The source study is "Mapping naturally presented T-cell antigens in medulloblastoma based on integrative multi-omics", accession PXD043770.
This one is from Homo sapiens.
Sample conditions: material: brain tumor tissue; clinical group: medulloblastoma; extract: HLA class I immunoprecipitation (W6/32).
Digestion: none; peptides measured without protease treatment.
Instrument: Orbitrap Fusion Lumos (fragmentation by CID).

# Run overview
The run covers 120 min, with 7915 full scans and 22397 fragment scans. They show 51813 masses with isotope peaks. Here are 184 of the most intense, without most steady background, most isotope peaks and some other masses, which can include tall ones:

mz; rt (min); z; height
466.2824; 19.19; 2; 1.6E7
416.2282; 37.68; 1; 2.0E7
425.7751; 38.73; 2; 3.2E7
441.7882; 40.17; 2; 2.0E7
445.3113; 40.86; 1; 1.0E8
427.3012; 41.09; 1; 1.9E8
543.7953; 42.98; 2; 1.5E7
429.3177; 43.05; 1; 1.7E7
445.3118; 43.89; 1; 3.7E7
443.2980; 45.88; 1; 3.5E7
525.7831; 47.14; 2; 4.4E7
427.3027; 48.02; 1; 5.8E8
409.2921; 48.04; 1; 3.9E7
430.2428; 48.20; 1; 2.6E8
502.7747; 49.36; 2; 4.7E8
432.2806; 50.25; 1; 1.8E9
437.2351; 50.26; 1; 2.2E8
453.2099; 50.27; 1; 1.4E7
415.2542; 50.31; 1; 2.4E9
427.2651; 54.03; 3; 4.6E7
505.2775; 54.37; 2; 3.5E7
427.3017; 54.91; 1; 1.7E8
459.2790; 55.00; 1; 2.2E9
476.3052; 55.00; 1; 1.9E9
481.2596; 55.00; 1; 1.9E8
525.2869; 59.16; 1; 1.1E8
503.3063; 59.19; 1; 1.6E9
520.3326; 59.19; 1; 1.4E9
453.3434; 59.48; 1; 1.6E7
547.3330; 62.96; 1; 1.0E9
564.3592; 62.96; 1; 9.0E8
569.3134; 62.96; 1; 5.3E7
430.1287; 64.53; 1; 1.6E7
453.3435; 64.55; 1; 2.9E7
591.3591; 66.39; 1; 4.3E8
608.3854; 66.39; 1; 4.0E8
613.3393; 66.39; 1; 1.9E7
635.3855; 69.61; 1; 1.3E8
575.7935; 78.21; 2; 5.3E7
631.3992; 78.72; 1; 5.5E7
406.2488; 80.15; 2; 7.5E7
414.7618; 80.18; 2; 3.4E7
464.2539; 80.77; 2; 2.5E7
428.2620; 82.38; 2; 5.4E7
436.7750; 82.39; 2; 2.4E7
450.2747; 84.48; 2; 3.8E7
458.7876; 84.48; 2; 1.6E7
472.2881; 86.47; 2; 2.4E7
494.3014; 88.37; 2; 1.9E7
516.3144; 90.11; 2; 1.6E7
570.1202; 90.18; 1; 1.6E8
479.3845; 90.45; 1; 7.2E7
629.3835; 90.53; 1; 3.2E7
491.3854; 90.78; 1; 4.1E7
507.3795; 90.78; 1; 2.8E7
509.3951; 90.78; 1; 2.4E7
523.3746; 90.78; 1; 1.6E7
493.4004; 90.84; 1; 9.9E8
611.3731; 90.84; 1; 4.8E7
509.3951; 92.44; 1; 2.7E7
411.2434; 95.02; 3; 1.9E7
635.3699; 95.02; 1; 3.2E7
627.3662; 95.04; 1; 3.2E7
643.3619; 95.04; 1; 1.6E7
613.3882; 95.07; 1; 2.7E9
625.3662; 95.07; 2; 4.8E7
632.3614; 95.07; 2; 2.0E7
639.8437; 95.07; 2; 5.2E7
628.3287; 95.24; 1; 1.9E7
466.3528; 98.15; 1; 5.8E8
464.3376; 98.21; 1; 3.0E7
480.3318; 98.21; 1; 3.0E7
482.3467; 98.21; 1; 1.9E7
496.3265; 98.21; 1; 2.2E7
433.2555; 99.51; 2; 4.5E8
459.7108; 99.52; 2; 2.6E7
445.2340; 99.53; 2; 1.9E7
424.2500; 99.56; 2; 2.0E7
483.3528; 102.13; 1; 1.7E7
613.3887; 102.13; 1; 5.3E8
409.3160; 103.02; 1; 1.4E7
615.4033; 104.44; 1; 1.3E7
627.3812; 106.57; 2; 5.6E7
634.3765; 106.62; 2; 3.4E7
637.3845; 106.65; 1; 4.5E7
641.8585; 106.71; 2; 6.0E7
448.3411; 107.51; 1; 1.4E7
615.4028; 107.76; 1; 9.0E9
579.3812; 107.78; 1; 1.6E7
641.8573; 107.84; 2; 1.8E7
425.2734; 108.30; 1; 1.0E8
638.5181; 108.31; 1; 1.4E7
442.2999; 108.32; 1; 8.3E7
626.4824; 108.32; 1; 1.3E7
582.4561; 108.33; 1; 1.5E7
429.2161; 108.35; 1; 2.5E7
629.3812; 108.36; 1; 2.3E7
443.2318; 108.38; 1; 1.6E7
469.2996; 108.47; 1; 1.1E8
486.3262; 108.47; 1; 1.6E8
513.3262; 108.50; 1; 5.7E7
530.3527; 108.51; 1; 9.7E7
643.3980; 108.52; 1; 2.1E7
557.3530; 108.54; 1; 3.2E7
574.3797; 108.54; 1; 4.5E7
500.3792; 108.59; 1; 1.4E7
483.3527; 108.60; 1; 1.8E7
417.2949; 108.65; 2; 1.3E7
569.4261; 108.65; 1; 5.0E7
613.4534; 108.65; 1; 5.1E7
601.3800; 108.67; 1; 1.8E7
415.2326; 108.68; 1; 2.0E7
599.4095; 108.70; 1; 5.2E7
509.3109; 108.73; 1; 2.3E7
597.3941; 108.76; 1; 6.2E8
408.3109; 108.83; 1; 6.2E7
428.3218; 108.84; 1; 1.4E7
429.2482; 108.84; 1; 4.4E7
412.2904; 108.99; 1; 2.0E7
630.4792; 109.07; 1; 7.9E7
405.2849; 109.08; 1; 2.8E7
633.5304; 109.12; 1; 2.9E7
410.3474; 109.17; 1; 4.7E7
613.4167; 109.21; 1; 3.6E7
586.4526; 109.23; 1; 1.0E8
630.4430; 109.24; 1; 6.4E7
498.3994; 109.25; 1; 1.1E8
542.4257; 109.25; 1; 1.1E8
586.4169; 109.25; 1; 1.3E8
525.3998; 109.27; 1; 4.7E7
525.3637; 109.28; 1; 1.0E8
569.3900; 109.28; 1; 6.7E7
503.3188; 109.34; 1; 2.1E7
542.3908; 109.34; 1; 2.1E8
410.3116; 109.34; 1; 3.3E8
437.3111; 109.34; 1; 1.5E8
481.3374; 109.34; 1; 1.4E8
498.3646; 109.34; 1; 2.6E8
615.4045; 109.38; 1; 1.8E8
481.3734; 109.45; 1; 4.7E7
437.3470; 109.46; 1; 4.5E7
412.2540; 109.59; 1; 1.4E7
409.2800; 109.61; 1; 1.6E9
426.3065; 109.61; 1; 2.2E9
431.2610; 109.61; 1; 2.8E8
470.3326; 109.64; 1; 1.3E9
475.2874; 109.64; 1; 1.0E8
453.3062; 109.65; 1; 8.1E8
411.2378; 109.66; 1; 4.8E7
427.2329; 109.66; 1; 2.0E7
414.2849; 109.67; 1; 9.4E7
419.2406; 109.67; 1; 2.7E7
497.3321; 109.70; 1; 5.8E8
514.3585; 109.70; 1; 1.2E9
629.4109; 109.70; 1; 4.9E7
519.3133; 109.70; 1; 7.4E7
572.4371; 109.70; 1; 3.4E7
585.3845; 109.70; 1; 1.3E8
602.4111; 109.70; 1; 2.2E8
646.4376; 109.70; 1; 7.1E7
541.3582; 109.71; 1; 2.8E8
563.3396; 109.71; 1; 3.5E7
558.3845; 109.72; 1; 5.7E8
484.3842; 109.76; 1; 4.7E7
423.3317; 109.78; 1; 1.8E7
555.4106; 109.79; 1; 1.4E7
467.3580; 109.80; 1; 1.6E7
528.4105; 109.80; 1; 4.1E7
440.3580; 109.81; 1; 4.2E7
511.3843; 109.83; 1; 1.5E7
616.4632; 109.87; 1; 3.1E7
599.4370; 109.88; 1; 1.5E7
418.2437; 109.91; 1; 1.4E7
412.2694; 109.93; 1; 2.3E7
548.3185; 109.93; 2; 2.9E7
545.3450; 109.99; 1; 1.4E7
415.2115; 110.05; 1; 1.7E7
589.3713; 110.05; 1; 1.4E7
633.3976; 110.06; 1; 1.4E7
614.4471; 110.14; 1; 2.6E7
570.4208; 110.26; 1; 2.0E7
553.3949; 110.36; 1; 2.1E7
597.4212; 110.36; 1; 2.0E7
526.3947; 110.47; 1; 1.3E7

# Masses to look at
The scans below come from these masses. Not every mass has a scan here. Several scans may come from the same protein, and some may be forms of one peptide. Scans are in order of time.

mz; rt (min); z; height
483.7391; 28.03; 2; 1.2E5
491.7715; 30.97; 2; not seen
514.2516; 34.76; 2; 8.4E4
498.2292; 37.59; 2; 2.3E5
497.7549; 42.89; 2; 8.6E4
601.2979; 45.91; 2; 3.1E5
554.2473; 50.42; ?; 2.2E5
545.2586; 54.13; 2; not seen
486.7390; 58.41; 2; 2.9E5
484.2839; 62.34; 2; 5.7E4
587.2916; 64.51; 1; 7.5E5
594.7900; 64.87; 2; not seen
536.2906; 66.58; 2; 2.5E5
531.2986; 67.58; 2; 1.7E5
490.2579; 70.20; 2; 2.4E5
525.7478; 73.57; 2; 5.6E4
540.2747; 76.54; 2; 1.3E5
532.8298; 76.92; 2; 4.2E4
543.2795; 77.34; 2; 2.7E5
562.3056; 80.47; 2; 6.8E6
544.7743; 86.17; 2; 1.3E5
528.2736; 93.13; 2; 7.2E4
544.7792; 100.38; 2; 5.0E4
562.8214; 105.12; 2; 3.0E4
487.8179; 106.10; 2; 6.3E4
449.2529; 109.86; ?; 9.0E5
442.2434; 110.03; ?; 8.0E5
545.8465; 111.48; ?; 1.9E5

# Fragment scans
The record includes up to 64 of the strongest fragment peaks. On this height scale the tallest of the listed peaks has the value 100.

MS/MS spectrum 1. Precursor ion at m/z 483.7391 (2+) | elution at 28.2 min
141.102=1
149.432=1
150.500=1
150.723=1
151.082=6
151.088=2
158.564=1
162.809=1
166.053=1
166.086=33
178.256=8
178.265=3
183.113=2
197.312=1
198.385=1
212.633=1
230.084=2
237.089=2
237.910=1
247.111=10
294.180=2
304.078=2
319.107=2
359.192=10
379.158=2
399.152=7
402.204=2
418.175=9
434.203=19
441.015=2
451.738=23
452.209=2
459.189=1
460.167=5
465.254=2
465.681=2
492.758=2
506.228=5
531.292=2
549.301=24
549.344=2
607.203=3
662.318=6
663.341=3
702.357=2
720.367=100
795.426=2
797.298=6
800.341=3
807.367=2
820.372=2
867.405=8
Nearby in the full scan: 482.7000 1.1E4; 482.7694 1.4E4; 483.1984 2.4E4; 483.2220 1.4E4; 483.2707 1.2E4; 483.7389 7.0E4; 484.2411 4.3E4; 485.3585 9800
ID: VM[+15.9949]GNPGTFK
Estimated probability: 99%
From: Regulator of microtubule dynamics protein 1 (RMDN1, Q96DB5)
Assigned peaks: b2-CH4SO at 183.113, b2 at 247.111, y2 at 294.180, internal M[+15.9949]GN at 319.107, y8-CH4SO^2+ at 402.204, b4 at 418.175, y8^2+ at 434.203, p-CH4SO^2+ at 451.738, y5-H2O at 531.292, y5 at 549.301, y6 at 663.341, y7-H2O at 702.357, y7 at 720.367, b8 at 820.372, y8 at 867.405

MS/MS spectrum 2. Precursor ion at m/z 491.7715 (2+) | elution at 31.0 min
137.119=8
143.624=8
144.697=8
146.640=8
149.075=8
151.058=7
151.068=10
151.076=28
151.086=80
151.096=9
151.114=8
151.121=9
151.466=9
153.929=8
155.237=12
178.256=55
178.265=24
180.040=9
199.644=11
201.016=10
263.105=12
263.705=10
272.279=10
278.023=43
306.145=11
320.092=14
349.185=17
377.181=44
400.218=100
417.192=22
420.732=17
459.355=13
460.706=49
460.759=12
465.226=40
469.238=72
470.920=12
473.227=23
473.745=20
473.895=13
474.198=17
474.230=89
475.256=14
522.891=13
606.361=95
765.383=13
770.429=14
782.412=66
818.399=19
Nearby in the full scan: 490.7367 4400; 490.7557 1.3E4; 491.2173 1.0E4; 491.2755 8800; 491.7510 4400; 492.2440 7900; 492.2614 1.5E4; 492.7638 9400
ID: AAYAPPPPAK
Estimated probability: 95%
From: DNA (cytosine-5)-methyltransferase 3A (DNMT3A, Q9Y6K1)
Assigned peaks: b3 at 306.145, a4 at 349.185, b4 at 377.181, y8^2+ at 420.732, b5 at 474.230, y6 at 606.361, b8 at 765.383

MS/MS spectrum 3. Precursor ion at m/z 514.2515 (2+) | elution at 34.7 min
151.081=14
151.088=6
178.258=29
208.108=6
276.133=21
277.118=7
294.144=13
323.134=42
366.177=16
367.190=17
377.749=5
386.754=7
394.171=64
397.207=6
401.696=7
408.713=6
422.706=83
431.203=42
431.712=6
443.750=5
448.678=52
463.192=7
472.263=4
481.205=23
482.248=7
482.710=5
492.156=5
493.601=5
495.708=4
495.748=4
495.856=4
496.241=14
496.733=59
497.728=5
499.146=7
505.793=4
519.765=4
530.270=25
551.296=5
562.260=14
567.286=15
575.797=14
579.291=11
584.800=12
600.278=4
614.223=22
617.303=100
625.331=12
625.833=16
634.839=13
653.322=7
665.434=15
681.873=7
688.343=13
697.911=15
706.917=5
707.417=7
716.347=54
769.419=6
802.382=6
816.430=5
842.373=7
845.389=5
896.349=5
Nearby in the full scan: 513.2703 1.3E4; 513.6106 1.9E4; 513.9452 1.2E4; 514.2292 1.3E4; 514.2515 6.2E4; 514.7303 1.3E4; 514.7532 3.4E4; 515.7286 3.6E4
ID: QPNASVHQF
Estimated probability: 99%
From: Protein unc-13 homolog B (UNC13B, O14795)
Assigned peaks: b2-H2O at 208.108, y2-H2O at 276.133, y2-NH3 at 277.118, y2 at 294.144, b3-NH3 at 323.134, b4-NH3 at 394.171, y7^2+ at 401.696, b8-H2O^2+ at 422.706, y3 at 431.203, b8^2+ at 431.712, b5-NH3 at 481.205, y4 at 530.270, b6-H2O at 579.291, y5-NH3 at 600.278, y5 at 617.303, y6 at 688.343, b7-H2O at 716.347, y7 at 802.382, b8-NH3 at 845.389

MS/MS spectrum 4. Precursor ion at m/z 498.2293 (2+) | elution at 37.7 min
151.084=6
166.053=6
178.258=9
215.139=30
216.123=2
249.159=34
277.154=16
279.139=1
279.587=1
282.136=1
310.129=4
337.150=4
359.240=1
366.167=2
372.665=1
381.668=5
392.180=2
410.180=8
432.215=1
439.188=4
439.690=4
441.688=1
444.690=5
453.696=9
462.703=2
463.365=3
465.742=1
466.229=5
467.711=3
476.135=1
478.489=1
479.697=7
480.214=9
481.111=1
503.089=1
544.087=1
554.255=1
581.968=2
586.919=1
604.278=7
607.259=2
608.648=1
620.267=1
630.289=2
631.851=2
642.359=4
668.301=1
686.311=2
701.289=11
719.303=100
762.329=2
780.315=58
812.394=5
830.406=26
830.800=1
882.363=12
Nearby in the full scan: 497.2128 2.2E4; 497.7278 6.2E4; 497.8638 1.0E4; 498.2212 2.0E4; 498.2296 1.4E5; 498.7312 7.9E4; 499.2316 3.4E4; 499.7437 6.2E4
ID: IYDTHSLM[+15.9949]
Estimated probability: 99%
From: Protein lifeguard 4 (TMBIM4, Q9HC24)
Assigned peaks: y1 at 166.053, y2-CH4SO at 215.139, a2 at 249.159, b2 at 277.154, y2 at 279.139, y3 at 366.167, b3 at 392.180, y7^2+ at 441.688, p-CH4SO^2+ at 466.229, y5 at 604.278, b5 at 630.289, y6-H2O at 701.289, y6 at 719.303, b7-H2O at 812.394, b7 at 830.406, y7 at 882.363

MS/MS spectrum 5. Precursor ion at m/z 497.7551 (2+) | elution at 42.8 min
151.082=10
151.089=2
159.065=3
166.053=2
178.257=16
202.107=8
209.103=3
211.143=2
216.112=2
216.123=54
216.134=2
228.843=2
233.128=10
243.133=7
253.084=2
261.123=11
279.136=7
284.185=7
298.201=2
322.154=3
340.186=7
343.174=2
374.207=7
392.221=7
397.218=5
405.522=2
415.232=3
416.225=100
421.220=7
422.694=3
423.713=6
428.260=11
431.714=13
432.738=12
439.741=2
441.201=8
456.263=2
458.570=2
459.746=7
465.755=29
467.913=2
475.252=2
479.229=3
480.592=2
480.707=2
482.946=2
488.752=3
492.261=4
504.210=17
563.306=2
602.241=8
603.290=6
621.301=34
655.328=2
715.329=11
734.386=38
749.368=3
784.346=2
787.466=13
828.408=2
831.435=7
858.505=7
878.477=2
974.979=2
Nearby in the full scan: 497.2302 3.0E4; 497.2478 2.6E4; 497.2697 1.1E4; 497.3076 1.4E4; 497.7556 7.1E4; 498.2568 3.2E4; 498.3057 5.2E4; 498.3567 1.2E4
ID: YPLEAVRM[+15.9949]
Estimated probability: 99%
From: Pyruvate kinase PKM (PKM, P14618)
Assigned peaks: y1 at 166.053, internal PL at 211.143, a2 at 233.128, internal LE at 243.133, b2 at 261.123, y2 at 322.154, internal PLE at 340.186, b3 at 374.207, b7^2+ at 415.232, y7^2+ at 416.225, y3 at 421.220, y4-CH4SO at 428.260, p-CH4SO^2+ at 465.755, p-H2O^2+ at 488.752, y4 at 492.261, y5-H2O at 603.290, y5 at 621.301, y6 at 734.386, y7 at 831.435

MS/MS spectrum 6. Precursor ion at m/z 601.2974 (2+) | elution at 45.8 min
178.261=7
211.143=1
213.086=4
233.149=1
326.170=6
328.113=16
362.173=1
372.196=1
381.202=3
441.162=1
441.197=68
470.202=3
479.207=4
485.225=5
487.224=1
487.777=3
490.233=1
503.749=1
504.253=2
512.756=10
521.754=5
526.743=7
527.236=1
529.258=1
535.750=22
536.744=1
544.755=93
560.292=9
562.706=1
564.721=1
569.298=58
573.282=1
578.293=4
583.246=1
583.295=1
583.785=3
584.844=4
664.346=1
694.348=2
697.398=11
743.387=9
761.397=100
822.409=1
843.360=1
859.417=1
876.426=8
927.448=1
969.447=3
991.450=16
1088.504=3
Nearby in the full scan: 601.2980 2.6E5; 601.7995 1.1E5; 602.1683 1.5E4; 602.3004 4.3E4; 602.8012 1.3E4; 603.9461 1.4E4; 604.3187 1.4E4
ID: LPDDPRQM[+15.9949]TL
Estimated probability: 99%
From: Protein Churchill (CHURC1, Q8WUH1)
Assigned peaks: b2 at 211.143, internal PD at 213.086, y2 at 233.149, b3 at 326.170, internal PDD at 328.113, y3-H2O at 362.173, y6-H2O^2+ at 372.196, y6^2+ at 381.202, b4 at 441.197, b8^2+ at 485.225, y8-H2O^2+ at 487.224, y4-H2O at 490.233, y9-CH4SO^2+ at 512.756, b9-H2O^2+ at 526.743, b9-NH3^2+ at 527.236, internal PRQM[+15.9949] at 529.258, b9^2+ at 535.750, y9^2+ at 544.755, p-CH4SO^2+ at 569.298, y5 at 664.346, b6 at 694.348, y6-CH4SO at 697.398, y6-H2O at 743.387, y6 at 761.397, b7 at 822.409, y7 at 876.426, y8-CH4SO at 927.448, b8 at 969.447, y8 at 991.450, y9 at 1088.504

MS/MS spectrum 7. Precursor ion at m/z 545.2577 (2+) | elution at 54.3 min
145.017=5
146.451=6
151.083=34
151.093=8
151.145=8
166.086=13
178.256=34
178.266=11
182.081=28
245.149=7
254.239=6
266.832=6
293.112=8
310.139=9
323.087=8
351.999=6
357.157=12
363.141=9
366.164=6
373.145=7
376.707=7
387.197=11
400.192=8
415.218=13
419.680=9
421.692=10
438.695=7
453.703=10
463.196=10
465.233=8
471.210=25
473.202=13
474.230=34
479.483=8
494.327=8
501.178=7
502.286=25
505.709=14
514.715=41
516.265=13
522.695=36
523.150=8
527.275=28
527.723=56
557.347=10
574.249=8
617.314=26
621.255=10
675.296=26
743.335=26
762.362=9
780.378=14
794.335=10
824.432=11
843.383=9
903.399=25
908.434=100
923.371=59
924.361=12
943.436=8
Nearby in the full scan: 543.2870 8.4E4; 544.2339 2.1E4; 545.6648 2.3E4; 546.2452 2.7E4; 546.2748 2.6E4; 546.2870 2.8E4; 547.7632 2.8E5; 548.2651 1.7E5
ID: TALETTYQY
Estimated probability: 99%
From: Phostensin (PPP1R18, Q6NYC8)
Assigned peaks: y1 at 182.081, y2-NH3 at 293.112, y2 at 310.139, internal TTY at 366.164, b4 at 415.218, y3 at 473.202, b5 at 516.265, y4 at 574.249, b6 at 617.314, y5 at 675.296, b7-H2O at 762.362, b7 at 780.378, b8 at 908.434

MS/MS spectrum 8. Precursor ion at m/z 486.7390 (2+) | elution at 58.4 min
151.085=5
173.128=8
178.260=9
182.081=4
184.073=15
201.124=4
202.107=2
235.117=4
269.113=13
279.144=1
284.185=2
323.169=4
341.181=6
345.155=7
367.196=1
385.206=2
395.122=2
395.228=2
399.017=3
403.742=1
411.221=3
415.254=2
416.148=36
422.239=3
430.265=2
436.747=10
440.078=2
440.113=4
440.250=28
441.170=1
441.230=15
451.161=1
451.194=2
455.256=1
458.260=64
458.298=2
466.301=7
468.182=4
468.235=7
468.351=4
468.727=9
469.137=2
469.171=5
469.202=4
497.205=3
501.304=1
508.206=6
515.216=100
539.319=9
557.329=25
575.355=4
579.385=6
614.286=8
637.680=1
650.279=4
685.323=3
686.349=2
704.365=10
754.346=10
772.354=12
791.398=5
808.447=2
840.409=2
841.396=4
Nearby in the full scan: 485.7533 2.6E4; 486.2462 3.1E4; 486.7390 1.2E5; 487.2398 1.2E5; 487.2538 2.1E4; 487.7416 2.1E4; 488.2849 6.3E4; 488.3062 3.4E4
ID: SISAVVM[+15.9949]SY
Estimated probability: 99%
From: PAT complex subunit Asterix (WDR83OS, Q9Y284)
Assigned peaks: a2 at 173.128, y1 at 182.081, b2 at 201.124, y2 at 269.113, b4-H2O at 341.181, y3 at 416.148, a5 at 430.265, b5-H2O at 440.250, b5 at 458.260, y4-H2O at 497.205, y4 at 515.216, b6-H2O at 539.319, b6 at 557.329, y5 at 614.286, y6 at 685.323, b7-H2O at 686.349, b7 at 704.365, y7-H2O at 754.346, y7 at 772.354, b8 at 791.398

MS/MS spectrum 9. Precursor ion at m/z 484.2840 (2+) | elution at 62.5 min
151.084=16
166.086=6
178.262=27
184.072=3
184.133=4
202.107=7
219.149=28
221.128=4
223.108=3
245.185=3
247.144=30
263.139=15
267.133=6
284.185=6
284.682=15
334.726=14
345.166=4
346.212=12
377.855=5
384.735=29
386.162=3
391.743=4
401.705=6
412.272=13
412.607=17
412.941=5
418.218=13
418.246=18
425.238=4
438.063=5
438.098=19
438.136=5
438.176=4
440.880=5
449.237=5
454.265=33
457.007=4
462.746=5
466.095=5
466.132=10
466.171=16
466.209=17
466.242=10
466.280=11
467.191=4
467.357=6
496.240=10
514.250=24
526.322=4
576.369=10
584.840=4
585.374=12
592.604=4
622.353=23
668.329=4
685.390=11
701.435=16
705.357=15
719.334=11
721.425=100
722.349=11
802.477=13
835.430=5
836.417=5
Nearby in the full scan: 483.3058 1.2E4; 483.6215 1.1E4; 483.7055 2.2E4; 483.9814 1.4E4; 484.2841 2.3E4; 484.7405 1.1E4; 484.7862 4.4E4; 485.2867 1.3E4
ID: VFVGKGITF
Estimated probability: 99%
From: Cytosol aminopeptidase (LAP3, P28838)
Assigned peaks: y1 at 166.086, a2 at 219.149, b2 at 247.144, y2 at 267.133, b3 at 346.212, y6 at 622.353, b7 at 701.435, y7 at 721.425, b8 at 802.477

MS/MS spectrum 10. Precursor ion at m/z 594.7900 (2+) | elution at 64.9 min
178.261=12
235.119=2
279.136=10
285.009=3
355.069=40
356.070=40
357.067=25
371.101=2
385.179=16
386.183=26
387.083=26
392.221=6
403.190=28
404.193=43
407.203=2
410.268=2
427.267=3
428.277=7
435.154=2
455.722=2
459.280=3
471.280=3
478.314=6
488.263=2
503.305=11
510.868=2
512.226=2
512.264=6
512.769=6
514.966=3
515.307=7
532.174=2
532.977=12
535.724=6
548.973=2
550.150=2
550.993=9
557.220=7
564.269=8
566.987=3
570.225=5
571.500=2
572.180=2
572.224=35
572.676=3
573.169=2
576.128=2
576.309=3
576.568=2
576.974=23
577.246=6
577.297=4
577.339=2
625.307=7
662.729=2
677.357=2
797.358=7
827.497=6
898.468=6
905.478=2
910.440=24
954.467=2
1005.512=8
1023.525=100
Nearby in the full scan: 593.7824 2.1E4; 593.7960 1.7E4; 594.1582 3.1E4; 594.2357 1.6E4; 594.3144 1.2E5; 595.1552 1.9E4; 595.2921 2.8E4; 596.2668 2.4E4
ID: HPNYLGDLIM[+15.9949]
Estimated probability: 98%
From: Delta(14)-sterol reductase TM7SF2 (TM7SF2, O76062) (or a close relative)
Assigned peaks: b2 at 235.119, y2 at 279.136, y3 at 392.221, b8^2+ at 455.722, b4 at 512.226, b9^2+ at 512.264, b9^2+ M+1 at 512.769, y5 at 564.269, b5 at 625.307, y6 at 677.357, b7 at 797.358, b8 at 910.440, y8 at 954.467, b9-H2O at 1005.512, b9 at 1023.525

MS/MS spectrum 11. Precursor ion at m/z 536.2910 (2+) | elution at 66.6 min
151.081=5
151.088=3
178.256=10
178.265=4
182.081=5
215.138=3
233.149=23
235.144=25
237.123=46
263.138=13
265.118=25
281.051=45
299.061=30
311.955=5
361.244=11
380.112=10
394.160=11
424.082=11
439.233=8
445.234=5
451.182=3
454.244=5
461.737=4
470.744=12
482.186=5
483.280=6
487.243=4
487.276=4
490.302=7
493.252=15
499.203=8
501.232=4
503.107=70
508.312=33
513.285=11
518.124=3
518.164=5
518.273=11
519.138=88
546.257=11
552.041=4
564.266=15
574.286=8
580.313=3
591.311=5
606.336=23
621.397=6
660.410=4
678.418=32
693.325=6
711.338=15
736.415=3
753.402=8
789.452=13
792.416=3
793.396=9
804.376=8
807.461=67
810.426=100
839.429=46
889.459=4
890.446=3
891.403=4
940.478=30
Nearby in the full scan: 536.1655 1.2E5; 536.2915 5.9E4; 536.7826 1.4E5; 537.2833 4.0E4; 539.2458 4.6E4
ID: TYEGIFKTL
Estimated probability: 99%
From: Ataxin-2-like protein (ATXN2L, Q8WWM7)
Assigned peaks: y2-H2O at 215.138, y2 at 233.149, a2 at 237.123, b2 at 265.118, y3 at 361.244, b3 at 394.160, b4 at 451.182, b8-H2O^2+ at 461.737, b8^2+ at 470.744, y4-H2O at 490.302, y4 at 508.312, b5-H2O at 546.257, b5 at 564.266, y5 at 621.397, y6-H2O at 660.410, y6 at 678.418, b6-H2O at 693.325, b6 at 711.338, y7-H2O at 789.452, y7 at 807.461, b7 at 839.429, b8 at 940.478
Likely co-fragmented peptide: EPSFITESY [z=2] - y1 at 182.081, y4 at 499.203, b5 at 574.286, b7 at 804.376, b8 at 891.403

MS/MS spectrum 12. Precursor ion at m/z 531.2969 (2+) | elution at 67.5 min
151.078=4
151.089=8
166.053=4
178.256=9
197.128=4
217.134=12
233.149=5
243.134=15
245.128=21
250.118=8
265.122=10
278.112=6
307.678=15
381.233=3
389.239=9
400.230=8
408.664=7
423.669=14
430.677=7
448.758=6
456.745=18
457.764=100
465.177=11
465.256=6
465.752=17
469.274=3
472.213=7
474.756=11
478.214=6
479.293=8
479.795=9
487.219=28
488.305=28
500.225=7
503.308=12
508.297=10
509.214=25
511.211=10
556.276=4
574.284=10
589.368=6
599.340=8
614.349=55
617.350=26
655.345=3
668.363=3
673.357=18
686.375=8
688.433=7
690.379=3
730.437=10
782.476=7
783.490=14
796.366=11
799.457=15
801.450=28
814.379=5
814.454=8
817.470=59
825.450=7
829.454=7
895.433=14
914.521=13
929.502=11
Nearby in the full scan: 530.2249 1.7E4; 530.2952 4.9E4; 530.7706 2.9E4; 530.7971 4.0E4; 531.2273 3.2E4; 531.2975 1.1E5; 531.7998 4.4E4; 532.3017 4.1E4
ID: FPSLEVKEL
Estimated probability: 99%
From: Protein SERAC1 (SERAC1, Q96JX3)
Assigned peaks: a2 at 217.134, y2-H2O at 243.134, b2 at 245.128, y3 at 389.239, y7-H2O^2+ at 400.230, y8-H2O^2+ at 448.758, b8-H2O^2+ at 456.745, y8^2+ at 457.764, b8^2+ at 465.752, y4 at 488.305, b5-H2O at 556.276, b5 at 574.284, y5-H2O at 599.340, y5 at 617.350, b6-H2O at 655.345, b6 at 673.357, y6 at 730.437, y7-H2O at 799.457, b7 at 801.450, y7 at 817.470, y8 at 914.521

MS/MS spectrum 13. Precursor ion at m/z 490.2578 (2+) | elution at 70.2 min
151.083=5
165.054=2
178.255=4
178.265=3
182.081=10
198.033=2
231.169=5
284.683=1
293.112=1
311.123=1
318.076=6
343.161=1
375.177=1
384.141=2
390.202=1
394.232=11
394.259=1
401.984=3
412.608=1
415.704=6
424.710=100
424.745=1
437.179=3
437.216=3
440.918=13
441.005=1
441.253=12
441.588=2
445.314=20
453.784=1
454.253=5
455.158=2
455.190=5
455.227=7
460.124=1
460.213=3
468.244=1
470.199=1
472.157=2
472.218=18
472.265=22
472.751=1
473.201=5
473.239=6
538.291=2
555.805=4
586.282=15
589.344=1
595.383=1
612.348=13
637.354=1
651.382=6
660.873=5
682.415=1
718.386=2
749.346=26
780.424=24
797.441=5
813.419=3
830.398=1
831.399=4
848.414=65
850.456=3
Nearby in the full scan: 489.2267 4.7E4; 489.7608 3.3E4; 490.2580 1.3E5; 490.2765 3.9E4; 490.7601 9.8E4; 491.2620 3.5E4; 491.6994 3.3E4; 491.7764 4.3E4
ID: QVDVGSYVL
Estimated probability: 99%
From: Phosphatidylinositol 4-phosphate 3-kinase C2 domain-containing subunit alpha (PIK3C2A, O00443)
Assigned peaks: y2 at 231.169, b3 at 343.161, y3 at 394.232, y5 at 538.291, b6 at 586.282, y6 at 637.354, b7 at 749.346, b8-H2O at 830.398, b8 at 848.414
Likely co-fragmented peptide: LPIASISDY [z=2] - y1 at 182.081, y3 at 384.141, b6 at 595.383, b7 at 682.415, b8 at 797.441

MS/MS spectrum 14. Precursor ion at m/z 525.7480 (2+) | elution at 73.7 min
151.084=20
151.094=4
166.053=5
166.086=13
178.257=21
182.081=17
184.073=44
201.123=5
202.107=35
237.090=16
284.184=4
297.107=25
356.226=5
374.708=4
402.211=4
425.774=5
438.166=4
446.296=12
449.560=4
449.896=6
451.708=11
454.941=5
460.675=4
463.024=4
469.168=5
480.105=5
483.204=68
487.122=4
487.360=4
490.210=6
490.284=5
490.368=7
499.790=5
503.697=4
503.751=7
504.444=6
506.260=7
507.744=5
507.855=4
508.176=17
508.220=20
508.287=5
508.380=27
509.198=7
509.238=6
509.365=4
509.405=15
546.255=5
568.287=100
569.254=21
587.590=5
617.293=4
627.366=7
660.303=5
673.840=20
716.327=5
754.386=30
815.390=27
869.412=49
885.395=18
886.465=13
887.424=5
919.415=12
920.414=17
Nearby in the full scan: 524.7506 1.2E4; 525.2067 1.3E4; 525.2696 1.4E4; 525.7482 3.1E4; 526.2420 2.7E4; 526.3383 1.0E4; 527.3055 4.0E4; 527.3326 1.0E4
ID: WPNGISVDY
Estimated probability: 85%
From: Prolow-density lipoprotein receptor-related protein 1 (LRP1, Q07954)
Assigned peaks: y1 at 182.081, y2 at 297.107, y4 at 483.204, b5 at 568.287, b7 at 754.386, b8 at 869.412

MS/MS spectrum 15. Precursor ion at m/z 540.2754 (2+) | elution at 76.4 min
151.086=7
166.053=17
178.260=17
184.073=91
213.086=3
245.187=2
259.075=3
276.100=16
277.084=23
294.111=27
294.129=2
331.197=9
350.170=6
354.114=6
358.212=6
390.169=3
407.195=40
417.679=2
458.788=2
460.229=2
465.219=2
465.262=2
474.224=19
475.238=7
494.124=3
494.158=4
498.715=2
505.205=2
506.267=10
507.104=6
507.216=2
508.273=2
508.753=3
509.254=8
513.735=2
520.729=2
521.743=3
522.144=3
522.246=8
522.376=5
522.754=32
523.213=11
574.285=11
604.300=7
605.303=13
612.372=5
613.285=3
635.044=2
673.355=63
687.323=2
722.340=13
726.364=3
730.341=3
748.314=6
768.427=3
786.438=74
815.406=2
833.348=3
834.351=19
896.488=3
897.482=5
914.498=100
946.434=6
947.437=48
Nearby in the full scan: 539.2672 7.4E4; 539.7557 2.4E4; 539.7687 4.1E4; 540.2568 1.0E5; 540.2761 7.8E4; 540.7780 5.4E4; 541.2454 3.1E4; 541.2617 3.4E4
ID: FPITDVLQM[+15.9949]
Estimated probability: 99%
From: Activating signal cointegrator 1 complex subunit 3 (ASCC3, Q8N3C0)
Assigned peaks: y1 at 166.053, y2-H2O at 276.100, y2-NH3 at 277.084, y2 at 294.111, b3 at 358.212, y3-NH3 at 390.169, y3 at 407.195, y4 at 506.267, p-CH4SO^2+ at 508.273, b5 at 574.285, b6 at 673.355, y6 at 722.340, b7-H2O at 768.427, b7 at 786.438, b8-H2O at 896.488, b8 at 914.498

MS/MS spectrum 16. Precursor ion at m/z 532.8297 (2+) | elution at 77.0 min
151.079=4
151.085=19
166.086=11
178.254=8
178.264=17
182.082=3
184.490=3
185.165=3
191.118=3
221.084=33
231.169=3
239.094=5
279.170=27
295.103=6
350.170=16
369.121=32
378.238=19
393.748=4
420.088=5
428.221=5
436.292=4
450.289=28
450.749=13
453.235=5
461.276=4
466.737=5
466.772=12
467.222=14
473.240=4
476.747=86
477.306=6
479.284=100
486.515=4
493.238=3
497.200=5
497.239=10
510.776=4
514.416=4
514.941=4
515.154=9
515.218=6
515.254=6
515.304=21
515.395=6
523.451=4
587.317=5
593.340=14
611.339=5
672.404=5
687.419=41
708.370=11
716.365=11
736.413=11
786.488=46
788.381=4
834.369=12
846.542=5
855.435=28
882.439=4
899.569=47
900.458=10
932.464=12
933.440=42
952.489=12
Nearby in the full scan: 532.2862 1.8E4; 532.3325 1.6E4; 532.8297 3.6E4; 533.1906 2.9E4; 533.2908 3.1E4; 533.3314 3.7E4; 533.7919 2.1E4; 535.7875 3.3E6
ID: AFQKIVVLF
Estimated probability: 99%
From: eIF5-mimic protein 2 (BZW1, Q7L1Q6) (or a close relative)
Assigned peaks: y1 at 166.086, a2 at 191.118, y2 at 279.170, y3 at 378.238, b7^2+ at 393.748, b8^2+ at 450.289, y4 at 477.306, b6 at 687.419, b7 at 786.488, y7 at 846.542, b8 at 899.569
Likely co-fragmented peptide: LPFDLRASF [z=2] - b4 at 473.240, y5 at 593.340, y6 at 708.370, y7 at 855.435, y8 at 952.489

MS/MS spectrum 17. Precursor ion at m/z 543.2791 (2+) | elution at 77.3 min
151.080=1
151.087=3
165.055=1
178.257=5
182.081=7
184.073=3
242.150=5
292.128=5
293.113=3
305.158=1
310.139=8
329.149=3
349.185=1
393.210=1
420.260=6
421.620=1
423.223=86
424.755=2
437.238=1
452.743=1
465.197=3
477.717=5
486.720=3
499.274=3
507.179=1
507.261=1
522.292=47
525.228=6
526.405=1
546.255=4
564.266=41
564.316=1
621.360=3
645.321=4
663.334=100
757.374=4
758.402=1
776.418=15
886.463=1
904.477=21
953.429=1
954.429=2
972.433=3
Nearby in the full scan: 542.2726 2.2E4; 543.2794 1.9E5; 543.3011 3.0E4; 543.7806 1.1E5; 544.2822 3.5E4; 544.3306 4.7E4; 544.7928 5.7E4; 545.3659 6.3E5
ID: TSFEVVIQY
Estimated probability: 99%
From: Prolow-density lipoprotein receptor-related protein 1 (LRP1, Q07954)
Assigned peaks: y1 at 182.081, internal IQ at 242.150, y2-H2O at 292.128, y2-NH3 at 293.113, y2 at 310.139, y3 at 423.223, b4 at 465.197, y4 at 522.292, b5-H2O at 546.255, b5 at 564.266, y5 at 621.360, b6-H2O at 645.321, b6 at 663.334, b7-H2O at 758.402, b7 at 776.418, b8-H2O at 886.463, b8 at 904.477

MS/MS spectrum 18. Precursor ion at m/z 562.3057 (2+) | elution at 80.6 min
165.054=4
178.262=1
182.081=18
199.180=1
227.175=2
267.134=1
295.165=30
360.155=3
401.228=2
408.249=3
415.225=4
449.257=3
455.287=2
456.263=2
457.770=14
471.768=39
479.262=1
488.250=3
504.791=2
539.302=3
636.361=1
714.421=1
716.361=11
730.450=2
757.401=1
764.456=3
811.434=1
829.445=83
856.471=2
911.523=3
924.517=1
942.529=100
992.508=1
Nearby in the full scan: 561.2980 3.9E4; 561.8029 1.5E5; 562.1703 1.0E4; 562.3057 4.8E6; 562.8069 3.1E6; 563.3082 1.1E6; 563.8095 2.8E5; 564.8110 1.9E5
ID: DPFKDIILY
Estimated probability: 99%
From: eIF5-mimic protein 2 (BZW1, Q7L1Q6)
Assigned peaks: y1 at 182.081, internal II-CO at 199.180, internal II at 227.175, y2 at 295.165, b3 at 360.155, y3 at 408.249, b7^2+ at 415.225, internal DIIL at 455.287, y7^2+ at 456.263, b8^2+ at 471.768, b4 at 488.250, y8^2+ at 504.791, y5 at 636.361, internal PFKDII at 714.421, b6 at 716.361, y6 at 764.456, b7-H2O at 811.434, b7 at 829.445, y7 at 911.523, b8-H2O at 924.517, b8 at 942.529

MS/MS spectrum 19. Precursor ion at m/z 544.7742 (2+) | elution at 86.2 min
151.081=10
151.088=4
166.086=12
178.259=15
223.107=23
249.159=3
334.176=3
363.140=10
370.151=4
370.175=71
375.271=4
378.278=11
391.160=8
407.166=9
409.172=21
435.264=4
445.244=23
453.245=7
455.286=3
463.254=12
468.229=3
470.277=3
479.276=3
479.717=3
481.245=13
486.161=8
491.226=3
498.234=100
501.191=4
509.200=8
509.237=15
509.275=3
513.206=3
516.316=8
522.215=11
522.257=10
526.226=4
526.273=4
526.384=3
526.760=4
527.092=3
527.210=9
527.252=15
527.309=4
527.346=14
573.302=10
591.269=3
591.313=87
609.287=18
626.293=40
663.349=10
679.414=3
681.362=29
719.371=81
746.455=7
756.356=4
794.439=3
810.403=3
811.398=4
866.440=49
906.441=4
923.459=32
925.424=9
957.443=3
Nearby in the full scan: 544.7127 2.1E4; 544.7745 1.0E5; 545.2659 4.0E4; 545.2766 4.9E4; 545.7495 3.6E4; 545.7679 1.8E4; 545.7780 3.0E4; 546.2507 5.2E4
ID: VYSLQQFGF
Estimated probability: 99%
From: Lipid scramblase CLPTM1L (CLPTM1L, Q96KA5)
Assigned peaks: y1 at 166.086, y2 at 223.107, y3 at 370.175, b4-H2O at 445.244, b4 at 463.254, y4 at 498.234, b5-H2O at 573.302, b5 at 591.313, y5 at 626.293, b6 at 719.371, b7 at 866.440, b8-NH3 at 906.441, b8 at 923.459
Likely co-fragmented peptide: VYAFSIENF [z=2] - b3 at 334.176, y3 at 409.172, b4 at 481.245, y4 at 522.257, y5 at 609.287, b6 at 681.362, y6 at 756.356, b7 at 810.403

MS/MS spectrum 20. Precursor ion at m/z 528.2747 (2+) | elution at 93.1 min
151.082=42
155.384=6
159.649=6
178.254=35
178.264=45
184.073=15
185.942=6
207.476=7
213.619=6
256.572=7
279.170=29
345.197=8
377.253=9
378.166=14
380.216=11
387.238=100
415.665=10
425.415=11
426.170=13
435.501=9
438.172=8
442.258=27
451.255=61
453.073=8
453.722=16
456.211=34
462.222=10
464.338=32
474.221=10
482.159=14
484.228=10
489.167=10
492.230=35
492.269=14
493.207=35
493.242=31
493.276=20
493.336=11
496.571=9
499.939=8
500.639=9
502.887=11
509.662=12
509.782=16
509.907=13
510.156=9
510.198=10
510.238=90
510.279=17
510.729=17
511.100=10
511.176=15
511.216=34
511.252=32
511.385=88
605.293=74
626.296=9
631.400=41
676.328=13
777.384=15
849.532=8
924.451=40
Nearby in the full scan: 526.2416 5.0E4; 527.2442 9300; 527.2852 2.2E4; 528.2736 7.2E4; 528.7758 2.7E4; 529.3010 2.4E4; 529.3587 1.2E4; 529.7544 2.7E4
ID: NYLDVATFL
Estimated probability: 98%
From: Activating signal cointegrator 1 complex subunit 3 (ASCC3, Q8N3C0)
Assigned peaks: y2 at 279.170, y3 at 380.216, y4 at 451.255, b5 at 605.293, b6 at 676.328, b7 at 777.384, b8 at 924.451

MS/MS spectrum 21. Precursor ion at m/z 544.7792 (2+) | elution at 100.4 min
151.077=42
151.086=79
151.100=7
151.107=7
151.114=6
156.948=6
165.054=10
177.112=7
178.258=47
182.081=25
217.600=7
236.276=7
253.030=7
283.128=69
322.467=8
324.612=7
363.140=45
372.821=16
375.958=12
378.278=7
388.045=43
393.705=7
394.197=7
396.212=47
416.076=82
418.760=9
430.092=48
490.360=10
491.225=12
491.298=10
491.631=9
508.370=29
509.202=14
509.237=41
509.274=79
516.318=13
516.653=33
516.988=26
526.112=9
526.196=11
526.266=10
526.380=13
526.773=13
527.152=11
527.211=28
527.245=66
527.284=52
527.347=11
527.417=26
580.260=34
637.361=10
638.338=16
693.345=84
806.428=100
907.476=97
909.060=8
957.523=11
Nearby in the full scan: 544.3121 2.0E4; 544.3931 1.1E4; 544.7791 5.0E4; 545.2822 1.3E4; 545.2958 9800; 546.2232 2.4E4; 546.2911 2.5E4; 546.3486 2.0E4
ID: [-17.0265]-QPLEEIITY
Estimated probability: 95%
From: Prostaglandin E synthase 2 (PTGES2, Q9H7Z7)
Assigned peaks: y1 at 182.081, y2 at 283.128, y3 at 396.212, b5 at 580.260, y5 at 638.338, b6 at 693.345, b7 at 806.428, b8 at 907.476

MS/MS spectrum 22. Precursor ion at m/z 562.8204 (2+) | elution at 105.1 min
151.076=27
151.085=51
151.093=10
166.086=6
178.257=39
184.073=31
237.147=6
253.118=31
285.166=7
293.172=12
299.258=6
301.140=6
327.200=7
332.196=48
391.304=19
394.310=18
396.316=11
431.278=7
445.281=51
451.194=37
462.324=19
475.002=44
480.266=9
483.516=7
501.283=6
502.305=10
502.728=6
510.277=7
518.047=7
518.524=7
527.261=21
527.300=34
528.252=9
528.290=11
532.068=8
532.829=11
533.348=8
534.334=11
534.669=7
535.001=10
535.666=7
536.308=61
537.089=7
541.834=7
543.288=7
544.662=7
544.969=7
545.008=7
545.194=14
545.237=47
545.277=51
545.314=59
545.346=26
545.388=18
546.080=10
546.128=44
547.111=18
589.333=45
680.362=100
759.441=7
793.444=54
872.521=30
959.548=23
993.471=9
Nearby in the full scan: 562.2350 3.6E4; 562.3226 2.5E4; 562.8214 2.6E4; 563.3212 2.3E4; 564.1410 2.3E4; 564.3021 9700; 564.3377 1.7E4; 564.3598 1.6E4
ID: AFILGSGLLSF
Estimated probability: 99%
From: Fatty acid hydroxylase domain-containing protein 2 (FAXDC2, Q96IV6)
Assigned peaks: y1 at 166.086, y2 at 253.118, b3 at 332.196, b4 at 445.281, b5 at 502.305, y5 at 536.308, b6 at 589.333, y7 at 680.362, b8 at 759.441, y8 at 793.444, b9 at 872.521, b10 at 959.548

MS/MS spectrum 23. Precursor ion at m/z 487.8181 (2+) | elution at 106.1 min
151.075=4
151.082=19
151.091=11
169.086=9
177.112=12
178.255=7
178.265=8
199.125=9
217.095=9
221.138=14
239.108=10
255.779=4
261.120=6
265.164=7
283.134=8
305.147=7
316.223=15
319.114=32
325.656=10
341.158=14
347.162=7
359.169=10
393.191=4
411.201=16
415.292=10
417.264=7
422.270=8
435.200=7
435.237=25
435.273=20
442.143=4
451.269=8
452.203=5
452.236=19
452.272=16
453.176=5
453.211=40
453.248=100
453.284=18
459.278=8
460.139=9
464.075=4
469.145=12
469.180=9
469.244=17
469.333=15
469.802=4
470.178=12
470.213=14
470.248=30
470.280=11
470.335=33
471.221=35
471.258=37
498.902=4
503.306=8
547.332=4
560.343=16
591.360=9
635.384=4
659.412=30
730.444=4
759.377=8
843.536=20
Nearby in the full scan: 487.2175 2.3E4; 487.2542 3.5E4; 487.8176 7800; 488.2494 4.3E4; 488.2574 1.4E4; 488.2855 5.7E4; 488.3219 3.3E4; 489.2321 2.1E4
ID: LYGLIVALI
Estimated probability: 50%
Lower-ranked matches: IYGLIVALL (15%); LLSFVVLAL (10%); VTFLVVAIL (10%)
From: V-type proton ATPase 16 kDa proteolipid subunit c (ATP6V0C, P27449) (or a close relative), if the peptide is right
Assigned peaks (first sequence): y3 at 316.223, y4 at 415.292, b5 at 560.343, b6 at 659.412, b7 at 730.444, b8 at 843.536

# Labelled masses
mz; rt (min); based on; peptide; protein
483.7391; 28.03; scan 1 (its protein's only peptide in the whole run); VM[+15.9949]GNPGTFK; RMDN1 (rests on one peptide)
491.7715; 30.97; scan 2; AAYAPPPPAK; DNMT3A
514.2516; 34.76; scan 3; QPNASVHQF; UNC13B
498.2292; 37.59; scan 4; IYDTHSLM[+15.9949]; TMBIM4
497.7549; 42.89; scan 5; YPLEAVRM[+15.9949]; PKM
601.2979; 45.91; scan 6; LPDDPRQM[+15.9949]TL; CHURC1
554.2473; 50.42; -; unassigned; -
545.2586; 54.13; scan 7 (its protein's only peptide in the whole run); TALETTYQY; PPP1R18 (rests on one peptide)
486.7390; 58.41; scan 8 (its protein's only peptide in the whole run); SISAVVM[+15.9949]SY; WDR83OS (rests on one peptide)
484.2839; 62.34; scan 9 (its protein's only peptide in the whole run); VFVGKGITF; LAP3 (rests on one peptide)
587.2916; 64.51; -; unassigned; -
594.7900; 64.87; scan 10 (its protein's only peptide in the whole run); HPNYLGDLIM[+15.9949]; TM7SF2 (or a close relative) (rests on one peptide)
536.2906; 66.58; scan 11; TYEGIFKTL; ATXN2L
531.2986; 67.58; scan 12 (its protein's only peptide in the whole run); FPSLEVKEL; SERAC1 (rests on one peptide)
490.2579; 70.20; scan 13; QVDVGSYVL; PIK3C2A
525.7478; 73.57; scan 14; WPNGISVDY; LRP1
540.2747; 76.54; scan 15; FPITDVLQM[+15.9949]; ASCC3
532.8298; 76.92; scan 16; AFQKIVVLF; BZW1 (or a close relative)
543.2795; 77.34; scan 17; TSFEVVIQY; LRP1
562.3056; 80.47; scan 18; DPFKDIILY; BZW1
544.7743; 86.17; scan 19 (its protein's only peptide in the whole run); VYSLQQFGF; CLPTM1L (rests on one peptide)
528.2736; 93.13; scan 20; NYLDVATFL; ASCC3
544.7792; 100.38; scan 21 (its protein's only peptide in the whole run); [-17.0265]-QPLEEIITY; PTGES2 (rests on one peptide)
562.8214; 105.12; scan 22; AFILGSGLLSF; FAXDC2
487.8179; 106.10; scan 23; LYGLIVALI (uncertain); ATP6V0C (or a close relative), if the peptide is right
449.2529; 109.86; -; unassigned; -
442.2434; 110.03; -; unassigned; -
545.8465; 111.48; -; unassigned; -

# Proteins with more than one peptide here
- Scans 14 and 17: 2 peptides of Prolow-density lipoprotein receptor-related protein 1 (LRP1, Q07954). These scans cover residues 1333-1341 and 2053-2061 of its 4544 residues.
- Scans 15 and 20: 2 peptides of Activating signal cointegrator 1 complex subunit 3 (ASCC3, Q8N3C0). These scans cover residues 653-661 and 1678-1686 of its 2202 residues.
- Scans 16 and 18: 2 peptides of eIF5-mimic protein 2 (BZW1, Q7L1Q6). These scans cover residues 269-277 and 358-366 of its 419 residues. 1 of the peptides could also come from a close relative.